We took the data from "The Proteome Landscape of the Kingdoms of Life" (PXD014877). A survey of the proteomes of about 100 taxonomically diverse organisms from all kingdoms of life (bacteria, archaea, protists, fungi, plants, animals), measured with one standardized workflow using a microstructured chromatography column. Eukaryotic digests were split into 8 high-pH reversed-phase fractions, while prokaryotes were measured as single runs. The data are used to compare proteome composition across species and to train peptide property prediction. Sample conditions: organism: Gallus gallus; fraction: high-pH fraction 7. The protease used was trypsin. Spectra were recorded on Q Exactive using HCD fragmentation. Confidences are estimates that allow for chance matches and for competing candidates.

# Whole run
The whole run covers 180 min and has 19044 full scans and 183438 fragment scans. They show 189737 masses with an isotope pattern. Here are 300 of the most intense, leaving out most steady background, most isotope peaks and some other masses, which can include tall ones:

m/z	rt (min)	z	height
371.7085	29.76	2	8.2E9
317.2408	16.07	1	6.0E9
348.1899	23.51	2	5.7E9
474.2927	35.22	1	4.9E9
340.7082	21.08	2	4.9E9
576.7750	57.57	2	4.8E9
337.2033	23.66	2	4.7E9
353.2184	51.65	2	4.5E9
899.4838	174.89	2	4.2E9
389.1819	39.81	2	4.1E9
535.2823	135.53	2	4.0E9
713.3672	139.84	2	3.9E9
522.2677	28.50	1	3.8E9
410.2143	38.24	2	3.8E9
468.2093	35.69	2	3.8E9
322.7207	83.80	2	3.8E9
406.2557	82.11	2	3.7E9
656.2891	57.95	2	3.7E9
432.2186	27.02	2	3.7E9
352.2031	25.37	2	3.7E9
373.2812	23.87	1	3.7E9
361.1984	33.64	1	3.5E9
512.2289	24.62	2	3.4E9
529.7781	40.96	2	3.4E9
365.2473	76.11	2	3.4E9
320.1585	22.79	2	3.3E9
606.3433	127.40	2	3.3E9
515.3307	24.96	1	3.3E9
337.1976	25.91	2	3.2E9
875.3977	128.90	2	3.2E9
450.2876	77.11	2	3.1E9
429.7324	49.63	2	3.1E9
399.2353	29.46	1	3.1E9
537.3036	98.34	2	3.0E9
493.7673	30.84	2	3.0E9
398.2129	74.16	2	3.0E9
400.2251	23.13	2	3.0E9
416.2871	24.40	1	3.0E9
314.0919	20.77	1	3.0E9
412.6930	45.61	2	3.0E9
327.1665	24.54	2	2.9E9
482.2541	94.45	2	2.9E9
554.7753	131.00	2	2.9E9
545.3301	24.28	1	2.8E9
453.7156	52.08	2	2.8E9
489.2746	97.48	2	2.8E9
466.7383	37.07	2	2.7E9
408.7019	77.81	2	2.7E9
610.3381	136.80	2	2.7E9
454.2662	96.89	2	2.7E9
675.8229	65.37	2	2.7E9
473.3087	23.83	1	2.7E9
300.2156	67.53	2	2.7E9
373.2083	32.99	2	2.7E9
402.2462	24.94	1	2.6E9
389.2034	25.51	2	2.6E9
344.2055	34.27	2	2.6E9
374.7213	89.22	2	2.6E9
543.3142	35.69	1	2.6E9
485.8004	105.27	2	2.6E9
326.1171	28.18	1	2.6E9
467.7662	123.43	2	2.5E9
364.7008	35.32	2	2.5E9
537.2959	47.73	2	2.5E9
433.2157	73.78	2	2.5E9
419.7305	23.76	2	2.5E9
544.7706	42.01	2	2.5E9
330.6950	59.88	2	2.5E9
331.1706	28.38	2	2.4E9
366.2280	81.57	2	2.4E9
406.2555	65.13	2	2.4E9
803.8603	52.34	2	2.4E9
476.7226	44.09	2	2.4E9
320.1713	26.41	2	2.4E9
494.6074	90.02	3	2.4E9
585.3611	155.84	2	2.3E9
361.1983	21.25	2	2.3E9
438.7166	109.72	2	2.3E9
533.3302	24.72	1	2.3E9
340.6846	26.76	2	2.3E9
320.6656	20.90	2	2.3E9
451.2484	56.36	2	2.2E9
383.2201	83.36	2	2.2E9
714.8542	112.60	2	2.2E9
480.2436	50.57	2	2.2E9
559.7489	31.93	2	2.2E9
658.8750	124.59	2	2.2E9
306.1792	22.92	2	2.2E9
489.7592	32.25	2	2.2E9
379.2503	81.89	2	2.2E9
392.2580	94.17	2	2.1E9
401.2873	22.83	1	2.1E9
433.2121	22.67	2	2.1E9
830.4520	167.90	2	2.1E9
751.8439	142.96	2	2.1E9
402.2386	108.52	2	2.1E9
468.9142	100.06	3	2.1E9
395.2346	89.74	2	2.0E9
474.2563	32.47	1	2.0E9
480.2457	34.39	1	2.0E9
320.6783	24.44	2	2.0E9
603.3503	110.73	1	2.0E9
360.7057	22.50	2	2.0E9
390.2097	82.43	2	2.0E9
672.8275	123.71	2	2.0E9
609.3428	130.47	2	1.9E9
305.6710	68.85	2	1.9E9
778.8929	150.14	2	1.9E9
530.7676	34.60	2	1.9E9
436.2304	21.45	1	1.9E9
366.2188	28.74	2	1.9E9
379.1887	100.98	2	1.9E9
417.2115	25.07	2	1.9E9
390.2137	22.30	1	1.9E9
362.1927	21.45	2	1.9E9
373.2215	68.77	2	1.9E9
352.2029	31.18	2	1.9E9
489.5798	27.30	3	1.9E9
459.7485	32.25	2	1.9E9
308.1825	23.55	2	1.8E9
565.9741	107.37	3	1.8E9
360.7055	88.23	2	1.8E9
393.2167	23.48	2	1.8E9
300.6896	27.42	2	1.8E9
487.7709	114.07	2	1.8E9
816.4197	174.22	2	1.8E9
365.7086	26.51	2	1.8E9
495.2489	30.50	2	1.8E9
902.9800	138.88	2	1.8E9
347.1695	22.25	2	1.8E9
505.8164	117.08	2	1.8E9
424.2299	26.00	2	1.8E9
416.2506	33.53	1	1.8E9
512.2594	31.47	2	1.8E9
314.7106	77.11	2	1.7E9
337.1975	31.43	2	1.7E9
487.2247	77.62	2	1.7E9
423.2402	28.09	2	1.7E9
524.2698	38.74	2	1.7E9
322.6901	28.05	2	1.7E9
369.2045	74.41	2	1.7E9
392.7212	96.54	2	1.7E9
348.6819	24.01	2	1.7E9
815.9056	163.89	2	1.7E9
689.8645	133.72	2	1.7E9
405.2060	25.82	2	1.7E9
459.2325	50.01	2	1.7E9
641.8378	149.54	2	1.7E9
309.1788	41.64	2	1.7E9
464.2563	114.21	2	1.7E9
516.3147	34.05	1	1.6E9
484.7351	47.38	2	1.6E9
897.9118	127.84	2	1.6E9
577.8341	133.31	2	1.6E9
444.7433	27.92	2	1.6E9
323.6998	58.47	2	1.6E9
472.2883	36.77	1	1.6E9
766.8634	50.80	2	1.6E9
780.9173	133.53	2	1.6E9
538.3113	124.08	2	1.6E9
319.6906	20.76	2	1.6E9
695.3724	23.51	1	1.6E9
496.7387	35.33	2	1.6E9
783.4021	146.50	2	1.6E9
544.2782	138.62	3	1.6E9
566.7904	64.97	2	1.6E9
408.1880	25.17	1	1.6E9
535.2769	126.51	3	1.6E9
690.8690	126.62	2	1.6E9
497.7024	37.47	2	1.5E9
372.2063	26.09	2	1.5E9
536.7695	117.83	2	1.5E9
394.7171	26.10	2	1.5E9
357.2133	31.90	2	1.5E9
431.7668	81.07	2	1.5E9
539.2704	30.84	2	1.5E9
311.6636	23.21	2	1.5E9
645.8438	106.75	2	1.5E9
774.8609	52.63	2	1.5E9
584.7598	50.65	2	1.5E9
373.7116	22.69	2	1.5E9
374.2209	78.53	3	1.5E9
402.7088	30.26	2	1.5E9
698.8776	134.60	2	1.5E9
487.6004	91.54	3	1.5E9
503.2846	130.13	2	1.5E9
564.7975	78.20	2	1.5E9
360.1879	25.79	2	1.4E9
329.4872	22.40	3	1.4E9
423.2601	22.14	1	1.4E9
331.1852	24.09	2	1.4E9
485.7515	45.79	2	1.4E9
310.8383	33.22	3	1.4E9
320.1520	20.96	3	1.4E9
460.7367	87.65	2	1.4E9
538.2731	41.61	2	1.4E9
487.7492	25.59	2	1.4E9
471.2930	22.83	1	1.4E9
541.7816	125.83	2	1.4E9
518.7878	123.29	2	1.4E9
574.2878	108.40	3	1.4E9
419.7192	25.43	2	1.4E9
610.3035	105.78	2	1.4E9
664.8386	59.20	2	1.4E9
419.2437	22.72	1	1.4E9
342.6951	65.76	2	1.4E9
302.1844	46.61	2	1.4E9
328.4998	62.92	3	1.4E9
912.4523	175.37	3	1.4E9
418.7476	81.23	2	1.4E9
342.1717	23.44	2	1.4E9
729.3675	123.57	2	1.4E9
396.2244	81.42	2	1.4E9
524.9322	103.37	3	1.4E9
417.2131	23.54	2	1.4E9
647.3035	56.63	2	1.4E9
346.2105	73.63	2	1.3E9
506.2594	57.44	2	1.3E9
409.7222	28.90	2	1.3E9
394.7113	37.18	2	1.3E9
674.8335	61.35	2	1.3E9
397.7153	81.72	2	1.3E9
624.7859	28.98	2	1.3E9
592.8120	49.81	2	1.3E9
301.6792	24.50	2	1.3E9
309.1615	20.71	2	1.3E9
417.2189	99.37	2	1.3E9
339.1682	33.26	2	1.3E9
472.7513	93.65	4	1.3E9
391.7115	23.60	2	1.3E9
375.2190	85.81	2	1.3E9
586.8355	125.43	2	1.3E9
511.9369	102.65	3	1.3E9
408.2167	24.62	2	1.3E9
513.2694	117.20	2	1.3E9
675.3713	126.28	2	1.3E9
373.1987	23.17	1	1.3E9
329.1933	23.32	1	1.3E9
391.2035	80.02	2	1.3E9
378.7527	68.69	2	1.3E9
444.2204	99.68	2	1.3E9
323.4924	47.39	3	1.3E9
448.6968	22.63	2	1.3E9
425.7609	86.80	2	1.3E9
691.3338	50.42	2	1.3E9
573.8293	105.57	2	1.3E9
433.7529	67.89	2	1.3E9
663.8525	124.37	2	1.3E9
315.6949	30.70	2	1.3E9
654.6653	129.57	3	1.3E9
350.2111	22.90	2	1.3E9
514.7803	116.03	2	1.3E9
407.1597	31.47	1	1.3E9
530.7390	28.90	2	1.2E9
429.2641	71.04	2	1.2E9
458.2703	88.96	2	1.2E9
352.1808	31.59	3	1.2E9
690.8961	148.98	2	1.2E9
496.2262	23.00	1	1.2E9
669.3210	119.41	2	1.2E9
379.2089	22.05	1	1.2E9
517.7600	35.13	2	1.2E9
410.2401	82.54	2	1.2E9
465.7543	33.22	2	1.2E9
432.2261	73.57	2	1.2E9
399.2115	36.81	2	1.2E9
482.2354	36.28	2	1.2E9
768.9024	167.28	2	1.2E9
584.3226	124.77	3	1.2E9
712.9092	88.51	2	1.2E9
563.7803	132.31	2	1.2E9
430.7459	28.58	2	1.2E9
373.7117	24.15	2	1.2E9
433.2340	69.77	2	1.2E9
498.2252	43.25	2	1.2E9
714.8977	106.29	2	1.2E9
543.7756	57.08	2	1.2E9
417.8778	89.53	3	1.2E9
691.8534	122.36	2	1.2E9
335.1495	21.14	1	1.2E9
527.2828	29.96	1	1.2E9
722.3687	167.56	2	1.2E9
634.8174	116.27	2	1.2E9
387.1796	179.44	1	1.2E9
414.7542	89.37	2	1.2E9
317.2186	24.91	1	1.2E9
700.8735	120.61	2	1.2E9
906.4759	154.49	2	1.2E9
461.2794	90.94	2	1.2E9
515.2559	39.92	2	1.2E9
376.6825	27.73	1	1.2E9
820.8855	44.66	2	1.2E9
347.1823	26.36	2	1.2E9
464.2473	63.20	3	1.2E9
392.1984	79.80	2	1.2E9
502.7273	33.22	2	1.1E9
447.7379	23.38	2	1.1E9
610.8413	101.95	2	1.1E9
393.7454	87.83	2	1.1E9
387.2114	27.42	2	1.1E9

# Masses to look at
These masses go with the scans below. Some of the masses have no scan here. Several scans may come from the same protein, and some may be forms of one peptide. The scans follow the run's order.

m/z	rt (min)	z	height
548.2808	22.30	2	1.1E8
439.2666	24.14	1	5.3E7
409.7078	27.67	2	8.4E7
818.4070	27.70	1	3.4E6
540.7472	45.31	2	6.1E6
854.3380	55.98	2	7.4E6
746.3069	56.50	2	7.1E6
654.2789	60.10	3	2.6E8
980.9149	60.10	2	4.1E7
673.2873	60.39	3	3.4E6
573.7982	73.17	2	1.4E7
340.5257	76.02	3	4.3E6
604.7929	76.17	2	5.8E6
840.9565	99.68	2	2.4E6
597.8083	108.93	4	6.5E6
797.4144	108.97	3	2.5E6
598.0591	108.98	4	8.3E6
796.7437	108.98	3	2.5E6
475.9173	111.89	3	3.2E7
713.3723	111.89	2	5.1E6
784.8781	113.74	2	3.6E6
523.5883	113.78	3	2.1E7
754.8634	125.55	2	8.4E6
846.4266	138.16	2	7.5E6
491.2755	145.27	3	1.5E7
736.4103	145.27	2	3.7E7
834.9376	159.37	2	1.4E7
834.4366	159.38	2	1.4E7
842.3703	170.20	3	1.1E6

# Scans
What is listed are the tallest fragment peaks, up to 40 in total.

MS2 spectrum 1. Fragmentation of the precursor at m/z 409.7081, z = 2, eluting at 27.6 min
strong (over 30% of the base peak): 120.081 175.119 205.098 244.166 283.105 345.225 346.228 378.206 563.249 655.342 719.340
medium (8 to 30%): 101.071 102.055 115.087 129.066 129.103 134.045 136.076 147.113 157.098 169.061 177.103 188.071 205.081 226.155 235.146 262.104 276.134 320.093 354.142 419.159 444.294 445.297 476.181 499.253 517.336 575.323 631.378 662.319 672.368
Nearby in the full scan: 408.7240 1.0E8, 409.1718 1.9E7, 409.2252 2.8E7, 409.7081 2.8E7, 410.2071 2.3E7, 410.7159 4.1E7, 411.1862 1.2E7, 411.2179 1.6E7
Interpretation: VGVGM[Oxidation]DPK 0.95
Matched peaks: 147.113 is y1 | 244.166 is y2 | 563.249 is y5 | 662.319 is y6 | 719.340 is y7 | 157.098 is b2 | 226.155 is y2-18 | 499.253 is y5-64 | 655.342 is y7-64 | 129.103 is a2 | 320.093 is int GM[Oxidation]D | 419.159 is int VGM[Oxidation]D

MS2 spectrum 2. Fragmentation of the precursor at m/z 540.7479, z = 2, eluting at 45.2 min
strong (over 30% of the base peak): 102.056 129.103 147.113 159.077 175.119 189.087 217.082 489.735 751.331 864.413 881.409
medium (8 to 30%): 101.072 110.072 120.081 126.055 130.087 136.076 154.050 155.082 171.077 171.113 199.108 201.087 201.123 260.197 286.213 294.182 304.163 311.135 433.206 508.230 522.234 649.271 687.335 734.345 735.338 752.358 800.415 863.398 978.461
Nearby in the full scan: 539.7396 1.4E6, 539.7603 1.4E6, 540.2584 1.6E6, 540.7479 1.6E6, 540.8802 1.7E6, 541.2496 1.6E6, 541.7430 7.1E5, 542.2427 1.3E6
Interpretation: SEIDM[Oxidation]NDIK 0.80
Matched peaks: 147.113 is y1 | 260.197 is y2 | 751.331 is y6 | 864.413 is y7 | 217.082 is b2 | 129.103 is y1-18 | 130.087 is y1-17 | 687.335 is y6-64 | 800.415 is y7-64 | 189.087 is a2 | 102.056 is immonium E

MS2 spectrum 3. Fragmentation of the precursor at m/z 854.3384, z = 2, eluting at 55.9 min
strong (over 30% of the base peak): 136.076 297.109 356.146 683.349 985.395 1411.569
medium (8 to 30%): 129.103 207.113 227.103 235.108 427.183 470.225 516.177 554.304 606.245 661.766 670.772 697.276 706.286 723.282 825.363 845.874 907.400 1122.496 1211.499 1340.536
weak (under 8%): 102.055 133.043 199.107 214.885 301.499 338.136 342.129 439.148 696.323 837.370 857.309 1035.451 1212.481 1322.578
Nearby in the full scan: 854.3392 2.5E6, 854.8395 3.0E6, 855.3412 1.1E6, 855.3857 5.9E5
Interpretation: KPEDPEEC[Carbamidomethyl]PEEAYD 0.99
Matched peaks: 297.109 is y2 | 723.282 is y6 | 470.225 is b4 | 696.323 is b6 | 825.363 is b7 | 985.395 is b8 | 1211.499 is b10 | 606.245 is b10^2 | 1340.536 is b11 | 670.772 is b11^2 | 1411.569 is b12 | 706.286 is b12^2 | 661.766 is b11-18^2 | 697.276 is b12-18^2 | 199.107 is int PE-28 | 207.113 is int AY-28 | 227.103 is int PE | 235.108 is int AY | 338.136 is int PEE-18 | 342.129 is int PED | 356.146 is int PEE | 427.183 is int PEEA | 516.177 is int PEEC[Carbamidomethyl] | 102.055 is immonium E | 133.043 is immonium C(cam) | 136.076 is immonium Y

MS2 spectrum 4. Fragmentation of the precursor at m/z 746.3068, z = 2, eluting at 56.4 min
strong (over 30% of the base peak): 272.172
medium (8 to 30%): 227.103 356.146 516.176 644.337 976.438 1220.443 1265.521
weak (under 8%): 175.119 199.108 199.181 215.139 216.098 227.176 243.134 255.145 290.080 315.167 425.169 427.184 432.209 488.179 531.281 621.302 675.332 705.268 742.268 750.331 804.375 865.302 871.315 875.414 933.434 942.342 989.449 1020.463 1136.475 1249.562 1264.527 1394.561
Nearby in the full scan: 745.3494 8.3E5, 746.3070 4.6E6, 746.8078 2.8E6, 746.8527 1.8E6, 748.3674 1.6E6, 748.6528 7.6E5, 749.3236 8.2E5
Interpretation: PEEC[Carbamidomethyl]PEEAYDPR 0.99
Matched peaks: 175.119 is y1 | 272.172 is y2 | 621.302 is y5 | 976.438 is y8 | 1136.475 is y9 | 1265.521 is y10 | 1394.561 is y11 | 227.103 is b2 | 356.146 is b3 | 516.176 is b4 | 742.268 is b6 | 871.315 is b7 | 1220.443 is b10 | 255.145 is y2-17 | 199.108 is a2 | 488.179 is a4 | 290.080 is int EC[Carbamidomethyl] | 427.184 is int PEEA

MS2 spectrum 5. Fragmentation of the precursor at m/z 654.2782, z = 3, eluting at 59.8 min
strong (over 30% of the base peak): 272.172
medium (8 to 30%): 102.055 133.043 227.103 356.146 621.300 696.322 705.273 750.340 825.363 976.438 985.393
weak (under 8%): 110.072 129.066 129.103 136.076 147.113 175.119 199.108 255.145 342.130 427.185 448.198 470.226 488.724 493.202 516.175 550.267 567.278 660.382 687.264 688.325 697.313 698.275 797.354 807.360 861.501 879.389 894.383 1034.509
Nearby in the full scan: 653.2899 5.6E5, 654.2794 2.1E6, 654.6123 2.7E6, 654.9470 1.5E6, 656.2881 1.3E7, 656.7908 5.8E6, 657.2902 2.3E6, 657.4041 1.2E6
Relative to scan 3, this peptide measures about 253.15 Da heavier. Shared peaks include that scan's b4, b6, b7 and b8. Moved by the same mass: scan 3's y2 to 550.267 (y4 here), y6 to 976.438 (y8 here).
Interpretation: KPEDPEEC[Carbamidomethyl]PEEAYDPR 0.99
Matched peaks: 175.119 is y1 | 272.172 is y2 | 550.267 is y4 | 621.300 is y5 | 750.340 is y6 | 879.389 is y7 | 976.438 is y8 | 488.724 is y8^2 | 470.226 is b4 | 567.278 is b5 | 696.322 is b6 | 825.363 is b7 | 985.393 is b8 | 493.202 is b8^2 | 255.145 is y2-17 | 227.103 is b4-17^2 | 807.360 is b7-18 | 342.130 is int PED | 356.146 is int PEE | 427.185 is int PEEA | 516.175 is int PEEC[Carbamidomethyl] | 705.273 is int PEEAYD | 102.055 is immonium E | 133.043 is immonium C(cam) | 136.076 is immonium Y

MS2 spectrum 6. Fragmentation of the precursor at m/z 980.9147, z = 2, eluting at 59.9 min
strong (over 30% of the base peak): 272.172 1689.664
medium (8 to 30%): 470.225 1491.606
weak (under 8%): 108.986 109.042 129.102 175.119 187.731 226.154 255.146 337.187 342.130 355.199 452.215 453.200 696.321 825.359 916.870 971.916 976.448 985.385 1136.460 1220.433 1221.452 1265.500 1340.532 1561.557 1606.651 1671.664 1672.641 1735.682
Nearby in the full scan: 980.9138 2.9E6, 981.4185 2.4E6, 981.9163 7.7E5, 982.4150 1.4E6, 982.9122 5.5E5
Same neutral mass as scan 5, in a different charge state and at about the same time. Recurring here: that scan's b4, b6, b7, b8, y1, y2 and y8.
Interpretation: KPEDPEEC[Carbamidomethyl]PEEAYDPR 0.99
Matched peaks: 175.119 is y1 | 272.172 is y2 | 976.448 is y8 | 1136.460 is y9 | 1265.500 is y10 | 1491.606 is y12 | 1606.651 is y13 | 1735.682 is y14 | 916.870 is y15^2 | 226.154 is b2 | 355.199 is b3 | 470.225 is b4 | 696.321 is b6 | 825.359 is b7 | 985.385 is b8 | 1340.532 is b11 | 1689.664 is b14 | 255.146 is y2-17 | 337.187 is b3-18 | 452.215 is b4-18 | 453.200 is b4-17 | 1671.664 is b14-18 | 1672.641 is b14-17 | 971.916 is parent-18^2 | 342.130 is int PED

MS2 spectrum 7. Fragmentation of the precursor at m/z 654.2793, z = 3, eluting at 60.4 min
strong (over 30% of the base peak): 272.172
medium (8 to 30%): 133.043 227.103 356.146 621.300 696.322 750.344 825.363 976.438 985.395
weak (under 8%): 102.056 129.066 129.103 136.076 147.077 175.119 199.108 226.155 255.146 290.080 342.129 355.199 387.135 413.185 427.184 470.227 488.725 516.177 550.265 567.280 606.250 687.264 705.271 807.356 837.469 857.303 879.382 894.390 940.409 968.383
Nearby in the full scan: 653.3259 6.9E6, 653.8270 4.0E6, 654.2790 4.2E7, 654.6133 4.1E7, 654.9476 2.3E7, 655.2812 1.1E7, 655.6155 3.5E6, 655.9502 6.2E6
The same neutral mass as scan 6, in a different charge state and at about the same time. Shared peaks include scan 6's b3, b4, b6, b7, b8, y1, y2 and y8.
Interpretation: KPEDPEEC[Carbamidomethyl]PEEAYDPR 0.99
Matched peaks: 175.119 is y1 | 272.172 is y2 | 550.265 is y4 | 621.300 is y5 | 750.344 is y6 | 879.382 is y7 | 976.438 is y8 | 488.725 is y8^2 | 226.155 is b2 | 355.199 is b3 | 470.227 is b4 | 567.280 is b5 | 696.322 is b6 | 825.363 is b7 | 413.185 is b7^2 | 985.395 is b8 | 606.250 is b10^2 | 255.146 is y2-17 | 227.103 is b4-17^2 | 807.356 is b7-18 | 290.080 is int EC[Carbamidomethyl] | 342.129 is int PED | 356.146 is int PEE | 387.135 is int EC[Carbamidomethyl]P | 427.184 is int PEEA | 516.177 is int PEEC[Carbamidomethyl] | 705.271 is int PEEAYD | 102.056 is immonium E | 133.043 is immonium C(cam) | 136.076 is immonium Y

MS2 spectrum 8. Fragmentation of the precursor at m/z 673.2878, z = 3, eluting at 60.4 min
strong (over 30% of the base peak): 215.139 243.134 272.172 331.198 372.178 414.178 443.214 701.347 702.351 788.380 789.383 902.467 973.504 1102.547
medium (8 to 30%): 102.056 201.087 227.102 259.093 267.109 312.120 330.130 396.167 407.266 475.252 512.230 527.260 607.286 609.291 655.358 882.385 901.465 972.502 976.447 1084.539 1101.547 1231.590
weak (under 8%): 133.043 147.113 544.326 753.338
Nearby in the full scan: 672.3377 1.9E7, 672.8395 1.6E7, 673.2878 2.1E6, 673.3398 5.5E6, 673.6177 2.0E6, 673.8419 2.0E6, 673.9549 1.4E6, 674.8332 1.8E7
Interpretation: K[Carbamidomethyl]PEDPEEC[Carbamidomethyl]PEEAYDPR 0.30
Matched peaks: 272.172 is y2 | 976.447 is y8 | 753.338 is b6 | 882.385 is b7 | 102.056 is immonium E | 133.043 is immonium C(cam)

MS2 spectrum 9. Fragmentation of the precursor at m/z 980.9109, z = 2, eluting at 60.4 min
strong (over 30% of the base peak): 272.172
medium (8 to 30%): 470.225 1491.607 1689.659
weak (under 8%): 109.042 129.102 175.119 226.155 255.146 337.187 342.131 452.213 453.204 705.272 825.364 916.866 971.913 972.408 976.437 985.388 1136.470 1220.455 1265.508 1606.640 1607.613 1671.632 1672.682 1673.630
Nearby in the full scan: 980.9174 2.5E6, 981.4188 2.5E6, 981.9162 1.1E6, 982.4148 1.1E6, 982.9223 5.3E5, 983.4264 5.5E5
Same neutral mass as scan 5, at another charge. Recurring here: that scan's b4, b7, b8, y1, y2 and y8.
Interpretation: KPEDPEEC[Carbamidomethyl]PEEAYDPR 0.99
Matched peaks: 175.119 is y1 | 272.172 is y2 | 976.437 is y8 | 1136.470 is y9 | 1265.508 is y10 | 1491.607 is y12 | 1606.640 is y13 | 916.866 is y15^2 | 226.155 is b2 | 470.225 is b4 | 825.364 is b7 | 985.388 is b8 | 1689.659 is b14 | 255.146 is y2-17 | 337.187 is b3-18 | 452.213 is b4-18 | 971.913 is parent-18^2 | 972.408 is parent-17^2 | 342.131 is int PED | 705.272 is int PEEAYD

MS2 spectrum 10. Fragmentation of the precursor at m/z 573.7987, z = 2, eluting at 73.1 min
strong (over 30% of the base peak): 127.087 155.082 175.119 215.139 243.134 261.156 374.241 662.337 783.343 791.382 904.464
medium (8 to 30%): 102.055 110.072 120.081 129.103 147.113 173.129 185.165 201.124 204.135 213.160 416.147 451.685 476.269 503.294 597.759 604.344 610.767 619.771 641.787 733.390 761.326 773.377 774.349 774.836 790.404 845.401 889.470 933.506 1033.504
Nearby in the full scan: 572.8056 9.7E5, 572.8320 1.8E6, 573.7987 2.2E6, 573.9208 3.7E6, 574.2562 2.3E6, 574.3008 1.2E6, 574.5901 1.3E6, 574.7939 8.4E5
Interpretation: LELEGETVEK 0.98
Matched peaks: 147.113 is y1 | 476.269 is y4 | 662.337 is y6 | 791.382 is y7 | 904.464 is y8 | 1033.504 is y9 | 243.134 is b2 | 129.103 is y1-18 | 774.349 is y7-17 | 215.139 is a2 | 102.055 is immonium E

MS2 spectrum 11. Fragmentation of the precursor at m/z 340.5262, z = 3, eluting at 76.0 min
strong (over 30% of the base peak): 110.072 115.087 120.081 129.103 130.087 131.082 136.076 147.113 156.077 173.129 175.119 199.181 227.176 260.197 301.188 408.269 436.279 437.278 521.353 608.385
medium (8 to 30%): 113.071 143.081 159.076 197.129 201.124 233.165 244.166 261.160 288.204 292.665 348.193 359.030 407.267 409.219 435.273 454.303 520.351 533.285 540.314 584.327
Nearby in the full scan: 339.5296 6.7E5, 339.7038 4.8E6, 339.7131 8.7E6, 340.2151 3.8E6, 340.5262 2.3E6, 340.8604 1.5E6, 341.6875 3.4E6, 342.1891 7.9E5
Interpretation: AASIHALSLH 0.40
Matched peaks: 156.077 is y1 | 540.314 is y5 | 143.081 is b2 | 533.285 is b6-18 | 115.087 is a2 | 110.072 is immonium H

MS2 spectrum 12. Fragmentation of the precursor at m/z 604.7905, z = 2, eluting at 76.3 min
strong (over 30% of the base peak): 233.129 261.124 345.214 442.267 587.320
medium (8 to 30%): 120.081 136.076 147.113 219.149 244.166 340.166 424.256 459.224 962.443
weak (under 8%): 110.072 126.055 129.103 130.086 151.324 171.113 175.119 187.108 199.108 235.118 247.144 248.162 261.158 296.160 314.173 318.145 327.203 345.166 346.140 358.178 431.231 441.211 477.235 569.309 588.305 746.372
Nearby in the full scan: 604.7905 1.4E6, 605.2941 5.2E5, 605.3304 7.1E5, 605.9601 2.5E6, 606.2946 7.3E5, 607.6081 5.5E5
Interpretation: unassigned

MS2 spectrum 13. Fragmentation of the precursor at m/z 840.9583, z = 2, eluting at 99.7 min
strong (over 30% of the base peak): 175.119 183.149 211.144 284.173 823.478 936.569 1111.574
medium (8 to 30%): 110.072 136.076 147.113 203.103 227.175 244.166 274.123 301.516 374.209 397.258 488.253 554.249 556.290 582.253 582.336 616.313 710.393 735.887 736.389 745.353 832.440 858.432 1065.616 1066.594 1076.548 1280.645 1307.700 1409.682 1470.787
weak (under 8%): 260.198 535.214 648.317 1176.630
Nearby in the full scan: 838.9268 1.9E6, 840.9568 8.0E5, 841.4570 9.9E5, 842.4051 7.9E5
Interpretation: PIYNQEILQGQLHK 0.99
Matched peaks: 147.113 is y1 | 284.173 is y2 | 397.258 is y3 | 582.336 is y5 | 710.393 is y6 | 823.478 is y7 | 936.569 is y8 | 1065.616 is y9 | 1307.700 is y11 | 1470.787 is y12 | 735.887 is y12^2 | 211.144 is b2 | 374.209 is b3 | 488.253 is b4 | 616.313 is b5 | 745.353 is b6 | 858.432 is b7 | 1176.630 is y10-17 | 183.149 is a2 | 832.440 is parent-17^2 | 227.175 is int IL | 535.214 is int YNQE | 110.072 is immonium H | 136.076 is immonium Y

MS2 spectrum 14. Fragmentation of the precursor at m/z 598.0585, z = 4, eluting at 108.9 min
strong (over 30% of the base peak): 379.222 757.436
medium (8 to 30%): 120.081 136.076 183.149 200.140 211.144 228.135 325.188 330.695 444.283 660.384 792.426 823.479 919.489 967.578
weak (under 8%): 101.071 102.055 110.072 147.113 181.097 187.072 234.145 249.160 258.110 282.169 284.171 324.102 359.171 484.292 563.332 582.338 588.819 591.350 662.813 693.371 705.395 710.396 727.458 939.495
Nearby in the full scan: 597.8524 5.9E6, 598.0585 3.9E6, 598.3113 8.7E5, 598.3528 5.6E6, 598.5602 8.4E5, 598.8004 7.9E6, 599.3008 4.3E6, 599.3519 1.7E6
Interpretation: YC[Carbamidomethyl]VERPIYNQEILQGQLHK via the M+1 peak 0.85
Matched peaks: 147.113 is y1 | 284.171 is y2 | 582.338 is y5 | 710.396 is y6 | 823.479 is y7 | 792.426 is y13^2 | 324.102 is b2 | 693.371 is y6-17 | 588.819 is y10-17^2 | 101.071 is immonium Q | 102.055 is immonium E | 110.072 is immonium H | 136.076 is immonium Y

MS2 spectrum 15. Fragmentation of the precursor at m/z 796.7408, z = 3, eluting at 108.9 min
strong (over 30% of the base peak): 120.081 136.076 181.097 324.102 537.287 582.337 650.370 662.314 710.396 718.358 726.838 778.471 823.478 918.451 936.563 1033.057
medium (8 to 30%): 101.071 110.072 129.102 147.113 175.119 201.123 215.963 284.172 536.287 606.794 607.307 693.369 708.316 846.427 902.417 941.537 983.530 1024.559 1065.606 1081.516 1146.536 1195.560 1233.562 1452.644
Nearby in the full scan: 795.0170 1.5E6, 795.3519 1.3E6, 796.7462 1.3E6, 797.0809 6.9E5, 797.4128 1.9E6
Compared with scan 13, this peptide measures about 707.30 Da heavier. Shared peaks include that scan's y1, y2, y5, y6, y7, y8 and y9. Moved by the same mass: that scan's b2 to 918.451 (b7 here), b3 to 1081.516 (b8 here), b4 to 1195.560 (b9 here).
Interpretation: YC[Carbamidomethyl]VERPIYNQEILQGQLHK 0.99
Matched peaks: 147.113 is y1 | 284.172 is y2 | 582.337 is y5 | 710.396 is y6 | 823.478 is y7 | 936.563 is y8 | 1065.606 is y9 | 983.530 is y16^2 | 1033.057 is y17^2 | 324.102 is b2 | 708.316 is b5 | 918.451 is b7 | 1081.516 is b8 | 1195.560 is b9 | 662.314 is b10^2 | 726.838 is b11^2 | 129.102 is y1-18 | 693.369 is y6-17 | 1024.559 is y17-17^2 | 101.071 is immonium Q | 110.072 is immonium H | 136.076 is immonium Y

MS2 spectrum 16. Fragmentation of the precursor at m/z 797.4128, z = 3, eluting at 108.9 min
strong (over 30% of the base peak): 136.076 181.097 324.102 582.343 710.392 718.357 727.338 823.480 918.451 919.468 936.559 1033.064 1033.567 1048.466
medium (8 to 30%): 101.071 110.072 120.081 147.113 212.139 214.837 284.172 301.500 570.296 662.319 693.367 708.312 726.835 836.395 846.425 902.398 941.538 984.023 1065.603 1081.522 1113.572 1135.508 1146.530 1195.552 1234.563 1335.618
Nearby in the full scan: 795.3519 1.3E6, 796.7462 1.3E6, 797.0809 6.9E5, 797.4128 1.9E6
Interpretation: YC[Carbamidomethyl]VERPIYNQEILQGQLHK via the M+2 peak 0.99
Matched peaks: 147.113 is y1 | 284.172 is y2 | 582.343 is y5 | 710.392 is y6 | 823.480 is y7 | 936.559 is y8 | 1065.603 is y9 | 1033.064 is y17^2 | 324.102 is b2 | 708.312 is b5 | 918.451 is b7 | 1081.522 is b8 | 1195.552 is b9 | 662.319 is b10^2 | 726.835 is b11^2 | 693.367 is y6-17 | 101.071 is immonium Q | 110.072 is immonium H | 136.076 is immonium Y | 727.338 is b11^2 M+1 | 1033.567 is y17^2 M+1

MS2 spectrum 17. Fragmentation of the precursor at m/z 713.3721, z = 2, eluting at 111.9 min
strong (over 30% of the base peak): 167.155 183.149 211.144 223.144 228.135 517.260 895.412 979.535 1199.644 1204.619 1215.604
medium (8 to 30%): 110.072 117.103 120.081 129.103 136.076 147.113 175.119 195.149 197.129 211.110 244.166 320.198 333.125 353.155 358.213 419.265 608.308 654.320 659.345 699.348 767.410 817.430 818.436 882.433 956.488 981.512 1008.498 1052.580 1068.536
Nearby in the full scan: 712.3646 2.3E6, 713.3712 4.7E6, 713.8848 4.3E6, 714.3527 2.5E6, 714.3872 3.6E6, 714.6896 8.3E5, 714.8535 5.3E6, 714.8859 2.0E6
Interpretation: PIFSVDIHPDGTK 0.99
Matched peaks: 147.113 is y1 | 517.260 is y5 | 654.320 is y6 | 767.410 is y7 | 882.433 is y8 | 981.512 is y9 | 1068.536 is y10 | 1215.604 is y11 | 608.308 is y11^2 | 211.144 is b2 | 358.213 is b3 | 659.345 is b6 | 129.103 is y1-18 | 183.149 is a2 | 110.072 is immonium H | 120.081 is immonium F

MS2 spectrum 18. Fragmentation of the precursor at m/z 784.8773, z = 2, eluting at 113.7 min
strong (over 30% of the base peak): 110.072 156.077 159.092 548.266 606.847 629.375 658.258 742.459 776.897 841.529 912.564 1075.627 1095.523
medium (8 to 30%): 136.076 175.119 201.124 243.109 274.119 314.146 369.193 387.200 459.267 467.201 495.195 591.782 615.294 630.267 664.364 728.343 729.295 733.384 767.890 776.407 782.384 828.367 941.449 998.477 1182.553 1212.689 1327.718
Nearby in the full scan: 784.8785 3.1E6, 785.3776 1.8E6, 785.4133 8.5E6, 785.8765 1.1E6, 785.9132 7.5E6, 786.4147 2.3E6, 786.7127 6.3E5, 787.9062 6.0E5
Interpretation: LSWSPDGHYLVSAH 0.98
Matched peaks: 156.077 is y1 | 314.146 is y3 | 998.477 is y9 | 1095.523 is y10 | 548.266 is y10^2 | 1182.553 is y11 | 591.782 is y11^2 | 728.343 is y13^2 | 201.124 is b2 | 387.200 is b3 | 369.193 is b3-18 | 110.072 is immonium H | 136.076 is immonium Y | 159.092 is immonium W

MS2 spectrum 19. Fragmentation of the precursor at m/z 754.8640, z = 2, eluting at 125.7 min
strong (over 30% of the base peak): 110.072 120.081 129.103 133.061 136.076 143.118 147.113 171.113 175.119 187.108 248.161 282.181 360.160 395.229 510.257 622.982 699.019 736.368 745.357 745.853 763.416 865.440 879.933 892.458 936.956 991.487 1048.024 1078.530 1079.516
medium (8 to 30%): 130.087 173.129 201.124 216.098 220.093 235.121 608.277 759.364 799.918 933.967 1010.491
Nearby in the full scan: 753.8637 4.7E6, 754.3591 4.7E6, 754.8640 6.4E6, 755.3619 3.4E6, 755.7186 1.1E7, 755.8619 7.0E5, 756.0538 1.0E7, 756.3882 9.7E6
Interpretation: SAGSQWESTVMGLR 0.90
Matched peaks: 175.119 is y1 | 763.416 is y7 | 892.458 is y8 | 1078.530 is y9 | 216.098 is b3 | 745.853 is parent-18^2

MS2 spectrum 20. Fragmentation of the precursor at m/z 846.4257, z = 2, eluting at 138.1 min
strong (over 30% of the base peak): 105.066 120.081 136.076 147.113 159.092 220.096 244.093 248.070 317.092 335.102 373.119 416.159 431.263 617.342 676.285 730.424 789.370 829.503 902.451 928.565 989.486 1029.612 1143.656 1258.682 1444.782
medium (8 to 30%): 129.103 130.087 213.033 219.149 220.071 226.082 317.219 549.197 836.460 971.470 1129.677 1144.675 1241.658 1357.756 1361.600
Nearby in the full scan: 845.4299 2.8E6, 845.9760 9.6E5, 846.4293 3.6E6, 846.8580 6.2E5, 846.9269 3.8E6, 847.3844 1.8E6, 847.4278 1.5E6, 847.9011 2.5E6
Interpretation: SC[Carbamidomethyl]SVDNTVVIWNAVK 0.99
Matched peaks: 147.113 is y1 | 317.219 is y3 | 431.263 is y4 | 617.342 is y5 | 730.424 is y6 | 829.503 is y7 | 928.565 is y8 | 1029.612 is y9 | 1143.656 is y10 | 1258.682 is y11 | 1357.756 is y12 | 1444.782 is y13 | 248.070 is b2 | 335.102 is b3 | 549.197 is b5 | 129.103 is y1-18 | 130.087 is y1-17 | 1241.658 is y11-17 | 317.092 is b3-18 | 416.159 is b4-18 | 159.092 is immonium W

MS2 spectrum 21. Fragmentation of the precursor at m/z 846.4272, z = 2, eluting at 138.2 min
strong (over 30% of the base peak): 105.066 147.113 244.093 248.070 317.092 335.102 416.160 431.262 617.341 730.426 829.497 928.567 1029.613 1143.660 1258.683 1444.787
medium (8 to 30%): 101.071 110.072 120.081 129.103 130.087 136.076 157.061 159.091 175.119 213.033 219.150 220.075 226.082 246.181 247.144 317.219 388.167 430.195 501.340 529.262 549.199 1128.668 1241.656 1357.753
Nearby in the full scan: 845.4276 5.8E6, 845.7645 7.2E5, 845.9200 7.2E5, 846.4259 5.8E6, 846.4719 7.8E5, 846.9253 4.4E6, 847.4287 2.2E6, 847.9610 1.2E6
Same precursor as scan 20 and at about the same time. Shared peaks include scan 20's y6, y7, y8, y9, y10, y11, y12 and y13.
Interpretation: SC[Carbamidomethyl]SVDNTVVIWNAVK 0.99
Matched peaks: 147.113 is y1 | 246.181 is y2 | 317.219 is y3 | 431.262 is y4 | 617.341 is y5 | 730.426 is y6 | 829.497 is y7 | 928.567 is y8 | 1029.613 is y9 | 1143.660 is y10 | 1258.683 is y11 | 1357.753 is y12 | 1444.787 is y13 | 248.070 is b2 | 335.102 is b3 | 549.199 is b5 | 129.103 is y1-18 | 130.087 is y1-17 | 1241.656 is y11-17 | 317.092 is b3-18 | 416.160 is b4-18 | 220.075 is a2 | 430.195 is int VDNT | 159.091 is immonium W

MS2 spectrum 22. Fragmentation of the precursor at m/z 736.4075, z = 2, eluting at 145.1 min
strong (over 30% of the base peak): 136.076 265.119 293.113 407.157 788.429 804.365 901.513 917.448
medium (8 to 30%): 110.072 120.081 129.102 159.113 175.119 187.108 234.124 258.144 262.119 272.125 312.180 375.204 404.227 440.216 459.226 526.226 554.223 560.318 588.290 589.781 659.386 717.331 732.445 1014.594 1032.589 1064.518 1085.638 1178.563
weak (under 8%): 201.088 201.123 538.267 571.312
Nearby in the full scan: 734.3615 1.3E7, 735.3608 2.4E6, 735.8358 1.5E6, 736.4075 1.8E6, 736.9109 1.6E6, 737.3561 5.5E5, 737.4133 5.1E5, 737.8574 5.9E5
Interpretation: SVAEALLEVGVTQR 0.99
Matched peaks: 175.119 is y1 | 404.227 is y3 | 560.318 is y5 | 659.386 is y6 | 788.429 is y7 | 901.513 is y8 | 1014.594 is y9 | 1085.638 is y10 | 187.108 is b2 | 258.144 is b3 | 571.312 is b6 | 440.216 is b5-18 | 159.113 is a2 | 272.125 is int AEA

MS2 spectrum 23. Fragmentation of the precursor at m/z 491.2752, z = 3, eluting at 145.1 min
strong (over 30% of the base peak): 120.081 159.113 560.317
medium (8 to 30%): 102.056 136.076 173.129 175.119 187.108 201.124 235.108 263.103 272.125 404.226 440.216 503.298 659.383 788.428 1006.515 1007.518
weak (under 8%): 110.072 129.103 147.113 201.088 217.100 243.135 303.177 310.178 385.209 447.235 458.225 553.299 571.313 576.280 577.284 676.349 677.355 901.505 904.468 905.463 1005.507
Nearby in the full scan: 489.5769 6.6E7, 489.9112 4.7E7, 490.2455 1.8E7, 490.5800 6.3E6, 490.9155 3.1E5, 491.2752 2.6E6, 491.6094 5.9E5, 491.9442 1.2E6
The same neutral mass as scan 22, at another charge and at about the same time. The peaks in common include that scan's b2, b6, y1, y3, y5, y6, y7 and y8.
Interpretation: SVAEALLEVGVTQR 0.99
Matched peaks: 175.119 is y1 | 303.177 is y2 | 404.226 is y3 | 503.298 is y4 | 560.317 is y5 | 659.383 is y6 | 788.428 is y7 | 901.505 is y8 | 187.108 is b2 | 458.225 is b5 | 571.313 is b6 | 440.216 is b5-18 | 553.299 is b6-18 | 159.113 is a2 | 173.129 is int VT-28 | 201.088 is int AE | 201.124 is int VT | 243.135 is int LE | 272.125 is int AEA | 385.209 is int AEAL | 102.056 is immonium E

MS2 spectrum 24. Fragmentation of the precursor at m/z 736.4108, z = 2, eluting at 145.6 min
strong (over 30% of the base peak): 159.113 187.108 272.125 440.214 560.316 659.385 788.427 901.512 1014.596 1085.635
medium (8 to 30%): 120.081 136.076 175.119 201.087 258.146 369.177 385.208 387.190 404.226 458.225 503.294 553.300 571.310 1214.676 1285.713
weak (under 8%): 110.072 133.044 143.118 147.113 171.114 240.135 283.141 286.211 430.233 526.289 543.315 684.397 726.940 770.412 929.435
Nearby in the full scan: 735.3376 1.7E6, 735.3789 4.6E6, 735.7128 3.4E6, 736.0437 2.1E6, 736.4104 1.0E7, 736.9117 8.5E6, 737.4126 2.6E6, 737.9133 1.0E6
The same neutral mass as scan 23, at another charge and at about the same time. The peaks in common include that scan's b6, y1, y3, y4, y5, y6, y7 and y8.
Interpretation: SVAEALLEVGVTQR 0.99
Matched peaks: 175.119 is y1 | 404.226 is y3 | 503.294 is y4 | 560.316 is y5 | 659.385 is y6 | 788.427 is y7 | 901.512 is y8 | 1014.596 is y9 | 1085.635 is y10 | 543.315 is y10^2 | 1214.676 is y11 | 1285.713 is y12 | 187.108 is b2 | 258.146 is b3 | 387.190 is b4 | 458.225 is b5 | 571.310 is b6 | 684.397 is b7 | 770.412 is y7-18 | 240.135 is b3-18 | 369.177 is b4-18 | 440.214 is b5-18 | 553.300 is b6-18 | 159.113 is a2 | 430.233 is a5 | 143.118 is int VA-28 | 171.114 is int VA | 201.087 is int AE | 272.125 is int AEA | 385.208 is int AEAL

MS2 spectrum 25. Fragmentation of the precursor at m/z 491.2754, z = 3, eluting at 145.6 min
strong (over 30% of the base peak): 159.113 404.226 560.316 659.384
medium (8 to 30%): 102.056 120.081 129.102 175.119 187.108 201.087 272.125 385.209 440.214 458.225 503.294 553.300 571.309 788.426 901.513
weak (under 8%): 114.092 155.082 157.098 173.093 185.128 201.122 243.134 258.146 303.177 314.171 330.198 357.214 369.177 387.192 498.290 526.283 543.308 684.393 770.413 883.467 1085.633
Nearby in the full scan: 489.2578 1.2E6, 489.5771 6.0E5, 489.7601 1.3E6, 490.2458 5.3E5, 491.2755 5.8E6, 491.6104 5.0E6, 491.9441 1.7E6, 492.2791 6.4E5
The same precursor as scan 23. Shared peaks include that scan's y1, y2, y3, y4, y5, y6, y7 and y8.
Interpretation: SVAEALLEVGVTQR 0.99
Matched peaks: 175.119 is y1 | 303.177 is y2 | 404.226 is y3 | 503.294 is y4 | 560.316 is y5 | 659.384 is y6 | 330.198 is y6^2 | 788.426 is y7 | 901.513 is y8 | 1085.633 is y10 | 187.108 is b2 | 258.146 is b3 | 387.192 is b4 | 458.225 is b5 | 571.309 is b6 | 684.393 is b7 | 770.413 is y7-18 | 369.177 is b4-18 | 440.214 is b5-18 | 553.300 is b6-18 | 159.113 is a2 | 129.102 is int VG-28 | 157.098 is int VG | 173.093 is int AE-28 | 185.128 is int AL | 201.087 is int AE | 201.122 is int VT | 243.134 is int LE | 272.125 is int AEA | 314.171 is int EAL | 357.214 is int VGVT | 385.209 is int AEAL | 102.056 is immonium E

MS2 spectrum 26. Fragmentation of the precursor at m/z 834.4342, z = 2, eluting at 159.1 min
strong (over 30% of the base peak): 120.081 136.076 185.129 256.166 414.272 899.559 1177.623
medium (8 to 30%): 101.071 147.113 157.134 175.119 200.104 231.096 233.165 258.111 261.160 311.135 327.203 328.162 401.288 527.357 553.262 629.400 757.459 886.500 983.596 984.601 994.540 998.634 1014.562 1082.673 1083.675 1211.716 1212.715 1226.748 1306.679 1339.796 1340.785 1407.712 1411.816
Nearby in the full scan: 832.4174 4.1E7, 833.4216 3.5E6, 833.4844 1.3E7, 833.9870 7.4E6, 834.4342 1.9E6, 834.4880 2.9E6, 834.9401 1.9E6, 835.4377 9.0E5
Interpretation: LFTEYQEQLDILR 0.99
Matched peaks: 175.119 is y1 | 401.288 is y3 | 629.400 is y5 | 757.459 is y6 | 886.500 is y7 | 1014.562 is y8 | 1177.623 is y9 | 1407.712 is y11 | 261.160 is b2 | 233.165 is a2 | 101.071 is immonium Q | 120.081 is immonium F | 136.076 is immonium Y

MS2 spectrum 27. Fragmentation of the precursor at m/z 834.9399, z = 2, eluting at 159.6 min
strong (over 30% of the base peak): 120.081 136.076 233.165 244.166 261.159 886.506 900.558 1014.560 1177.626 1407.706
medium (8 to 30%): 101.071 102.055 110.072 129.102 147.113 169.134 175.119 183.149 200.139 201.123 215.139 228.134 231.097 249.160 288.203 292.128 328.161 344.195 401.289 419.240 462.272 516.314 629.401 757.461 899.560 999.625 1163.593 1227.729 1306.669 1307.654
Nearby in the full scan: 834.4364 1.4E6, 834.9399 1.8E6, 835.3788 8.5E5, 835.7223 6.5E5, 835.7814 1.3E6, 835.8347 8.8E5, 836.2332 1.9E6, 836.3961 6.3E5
Interpretation: LFTEYQEQLDILR via the M+1 peak 0.99
Matched peaks: 175.119 is y1 | 288.203 is y2 | 401.289 is y3 | 516.314 is y4 | 629.401 is y5 | 757.461 is y6 | 886.506 is y7 | 1014.560 is y8 | 1177.626 is y9 | 1306.669 is y10 | 1407.706 is y11 | 261.159 is b2 | 344.195 is b3-18 | 233.165 is a2 | 231.097 is int TE | 292.128 is int YQ | 101.071 is immonium Q | 102.055 is immonium E | 120.081 is immonium F | 136.076 is immonium Y

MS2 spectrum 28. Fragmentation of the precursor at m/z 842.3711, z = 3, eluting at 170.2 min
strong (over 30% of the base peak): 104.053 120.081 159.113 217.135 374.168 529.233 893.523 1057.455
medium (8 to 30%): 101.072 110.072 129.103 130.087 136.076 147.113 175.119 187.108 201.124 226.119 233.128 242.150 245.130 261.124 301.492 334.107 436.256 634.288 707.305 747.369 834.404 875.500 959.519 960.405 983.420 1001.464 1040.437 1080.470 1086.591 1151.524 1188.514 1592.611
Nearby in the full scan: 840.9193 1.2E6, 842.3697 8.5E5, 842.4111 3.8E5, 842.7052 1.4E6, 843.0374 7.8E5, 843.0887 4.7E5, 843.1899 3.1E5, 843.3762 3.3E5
Interpretation: SVPFEPYISMDAMPGMQNMHDK 0.90
Matched peaks: 147.113 is y1 | 960.405 is y8 | 1057.455 is y9 | 529.233 is y9^2 | 1592.611 is y14 | 983.420 is y17^2 | 187.108 is b2 | 129.103 is y1-18 | 130.087 is y1-17 | 1040.437 is y9-17 | 159.113 is a2 | 201.124 is int IS | 217.135 is int PF-28 | 233.128 is int PY-28 | 245.130 is int PF | 261.124 is int PY | 334.107 is int SMD | 374.168 is int PFE | 634.288 is int PFEPY | 707.305 is int PYISMD | 747.369 is int PFEPYI | 101.072 is immonium Q | 104.053 is immonium M | 110.072 is immonium H | 120.081 is immonium F | 136.076 is immonium Y

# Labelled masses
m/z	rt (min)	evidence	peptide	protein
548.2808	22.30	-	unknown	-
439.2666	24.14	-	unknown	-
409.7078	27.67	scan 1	VGVGM[Oxidation]DPK	FAM192A
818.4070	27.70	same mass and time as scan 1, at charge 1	VGVGM[Oxidation]DPK	FAM192A
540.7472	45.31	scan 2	SEIDM[Oxidation]NDIK (uncertain)	ANXA1, if the peptide is right
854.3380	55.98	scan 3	KPEDPEEC[Carbamidomethyl]PEEAYD	FAM192A
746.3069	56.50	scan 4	PEEC[Carbamidomethyl]PEEAYDPR	FAM192A
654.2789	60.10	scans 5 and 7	KPEDPEEC[Carbamidomethyl]PEEAYDPR	FAM192A
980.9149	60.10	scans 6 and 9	KPEDPEEC[Carbamidomethyl]PEEAYDPR	FAM192A
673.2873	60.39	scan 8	K[Carbamidomethyl]PEDPEEC[Carbamidomethyl]PEEAYDPR (only a guess)	FAM192A, if the peptide is right
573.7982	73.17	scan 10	LELEGETVEK	HIRA
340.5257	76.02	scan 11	AASIHALSLH (only a guess)	PCYOX1L, if the peptide is right
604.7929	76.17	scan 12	unknown	-
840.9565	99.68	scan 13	PIYNQEILQGQLHK	SLC26A5
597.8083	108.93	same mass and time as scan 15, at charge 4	YC[Carbamidomethyl]VERPIYNQEILQGQLHK	SLC26A5
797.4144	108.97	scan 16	YC[Carbamidomethyl]VERPIYNQEILQGQLHK via the M+2 peak	SLC26A5
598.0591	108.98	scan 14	YC[Carbamidomethyl]VERPIYNQEILQGQLHK via the M+1 peak	SLC26A5
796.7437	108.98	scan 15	YC[Carbamidomethyl]VERPIYNQEILQGQLHK	SLC26A5
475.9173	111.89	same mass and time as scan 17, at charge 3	PIFSVDIHPDGTK	HIRA
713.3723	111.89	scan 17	PIFSVDIHPDGTK	HIRA
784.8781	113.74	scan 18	LSWSPDGHYLVSAH	HIRA
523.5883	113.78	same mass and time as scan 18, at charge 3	LSWSPDGHYLVSAH	HIRA
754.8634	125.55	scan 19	SAGSQWESTVMGLR	HIRA
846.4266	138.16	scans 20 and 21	SC[Carbamidomethyl]SVDNTVVIWNAVK	HIRA
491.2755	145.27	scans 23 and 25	SVAEALLEVGVTQR	PCYOX1L
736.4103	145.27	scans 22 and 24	SVAEALLEVGVTQR	PCYOX1L
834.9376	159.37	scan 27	LFTEYQEQLDILR via the M+1 peak	HIRA
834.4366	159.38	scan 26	LFTEYQEQLDILR	HIRA
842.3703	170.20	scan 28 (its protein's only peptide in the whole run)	SVPFEPYISMDAMPGMQNMHDK	NIPAL3 (rests on one peptide)

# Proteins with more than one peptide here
- Scans 1, 3, 4, 5, 6, 7 and 9: 4 peptides of Family with sequence similarity 192 member A (FAM192A, A0A8V0ZP56). These scans cover residues 38-53 and 123-130 of its 255 residues. Scan 8 may belong here too.
- Scans 10, 17, 18, 19, 20, 21, 26 and 27: 6 peptides of Protein HIRA (HIRA, A0A8V0ZXF8). These scans cover residues 26-38, 159-173, 239-252, 648-657, 986-999 and 1020-1032 of its 1034 residues.
- Scans 13, 14, 15 and 16: 2 peptides of Prestin (SLC26A5, A0FKN5). These scans cover residues 17-35 of its 742 residues.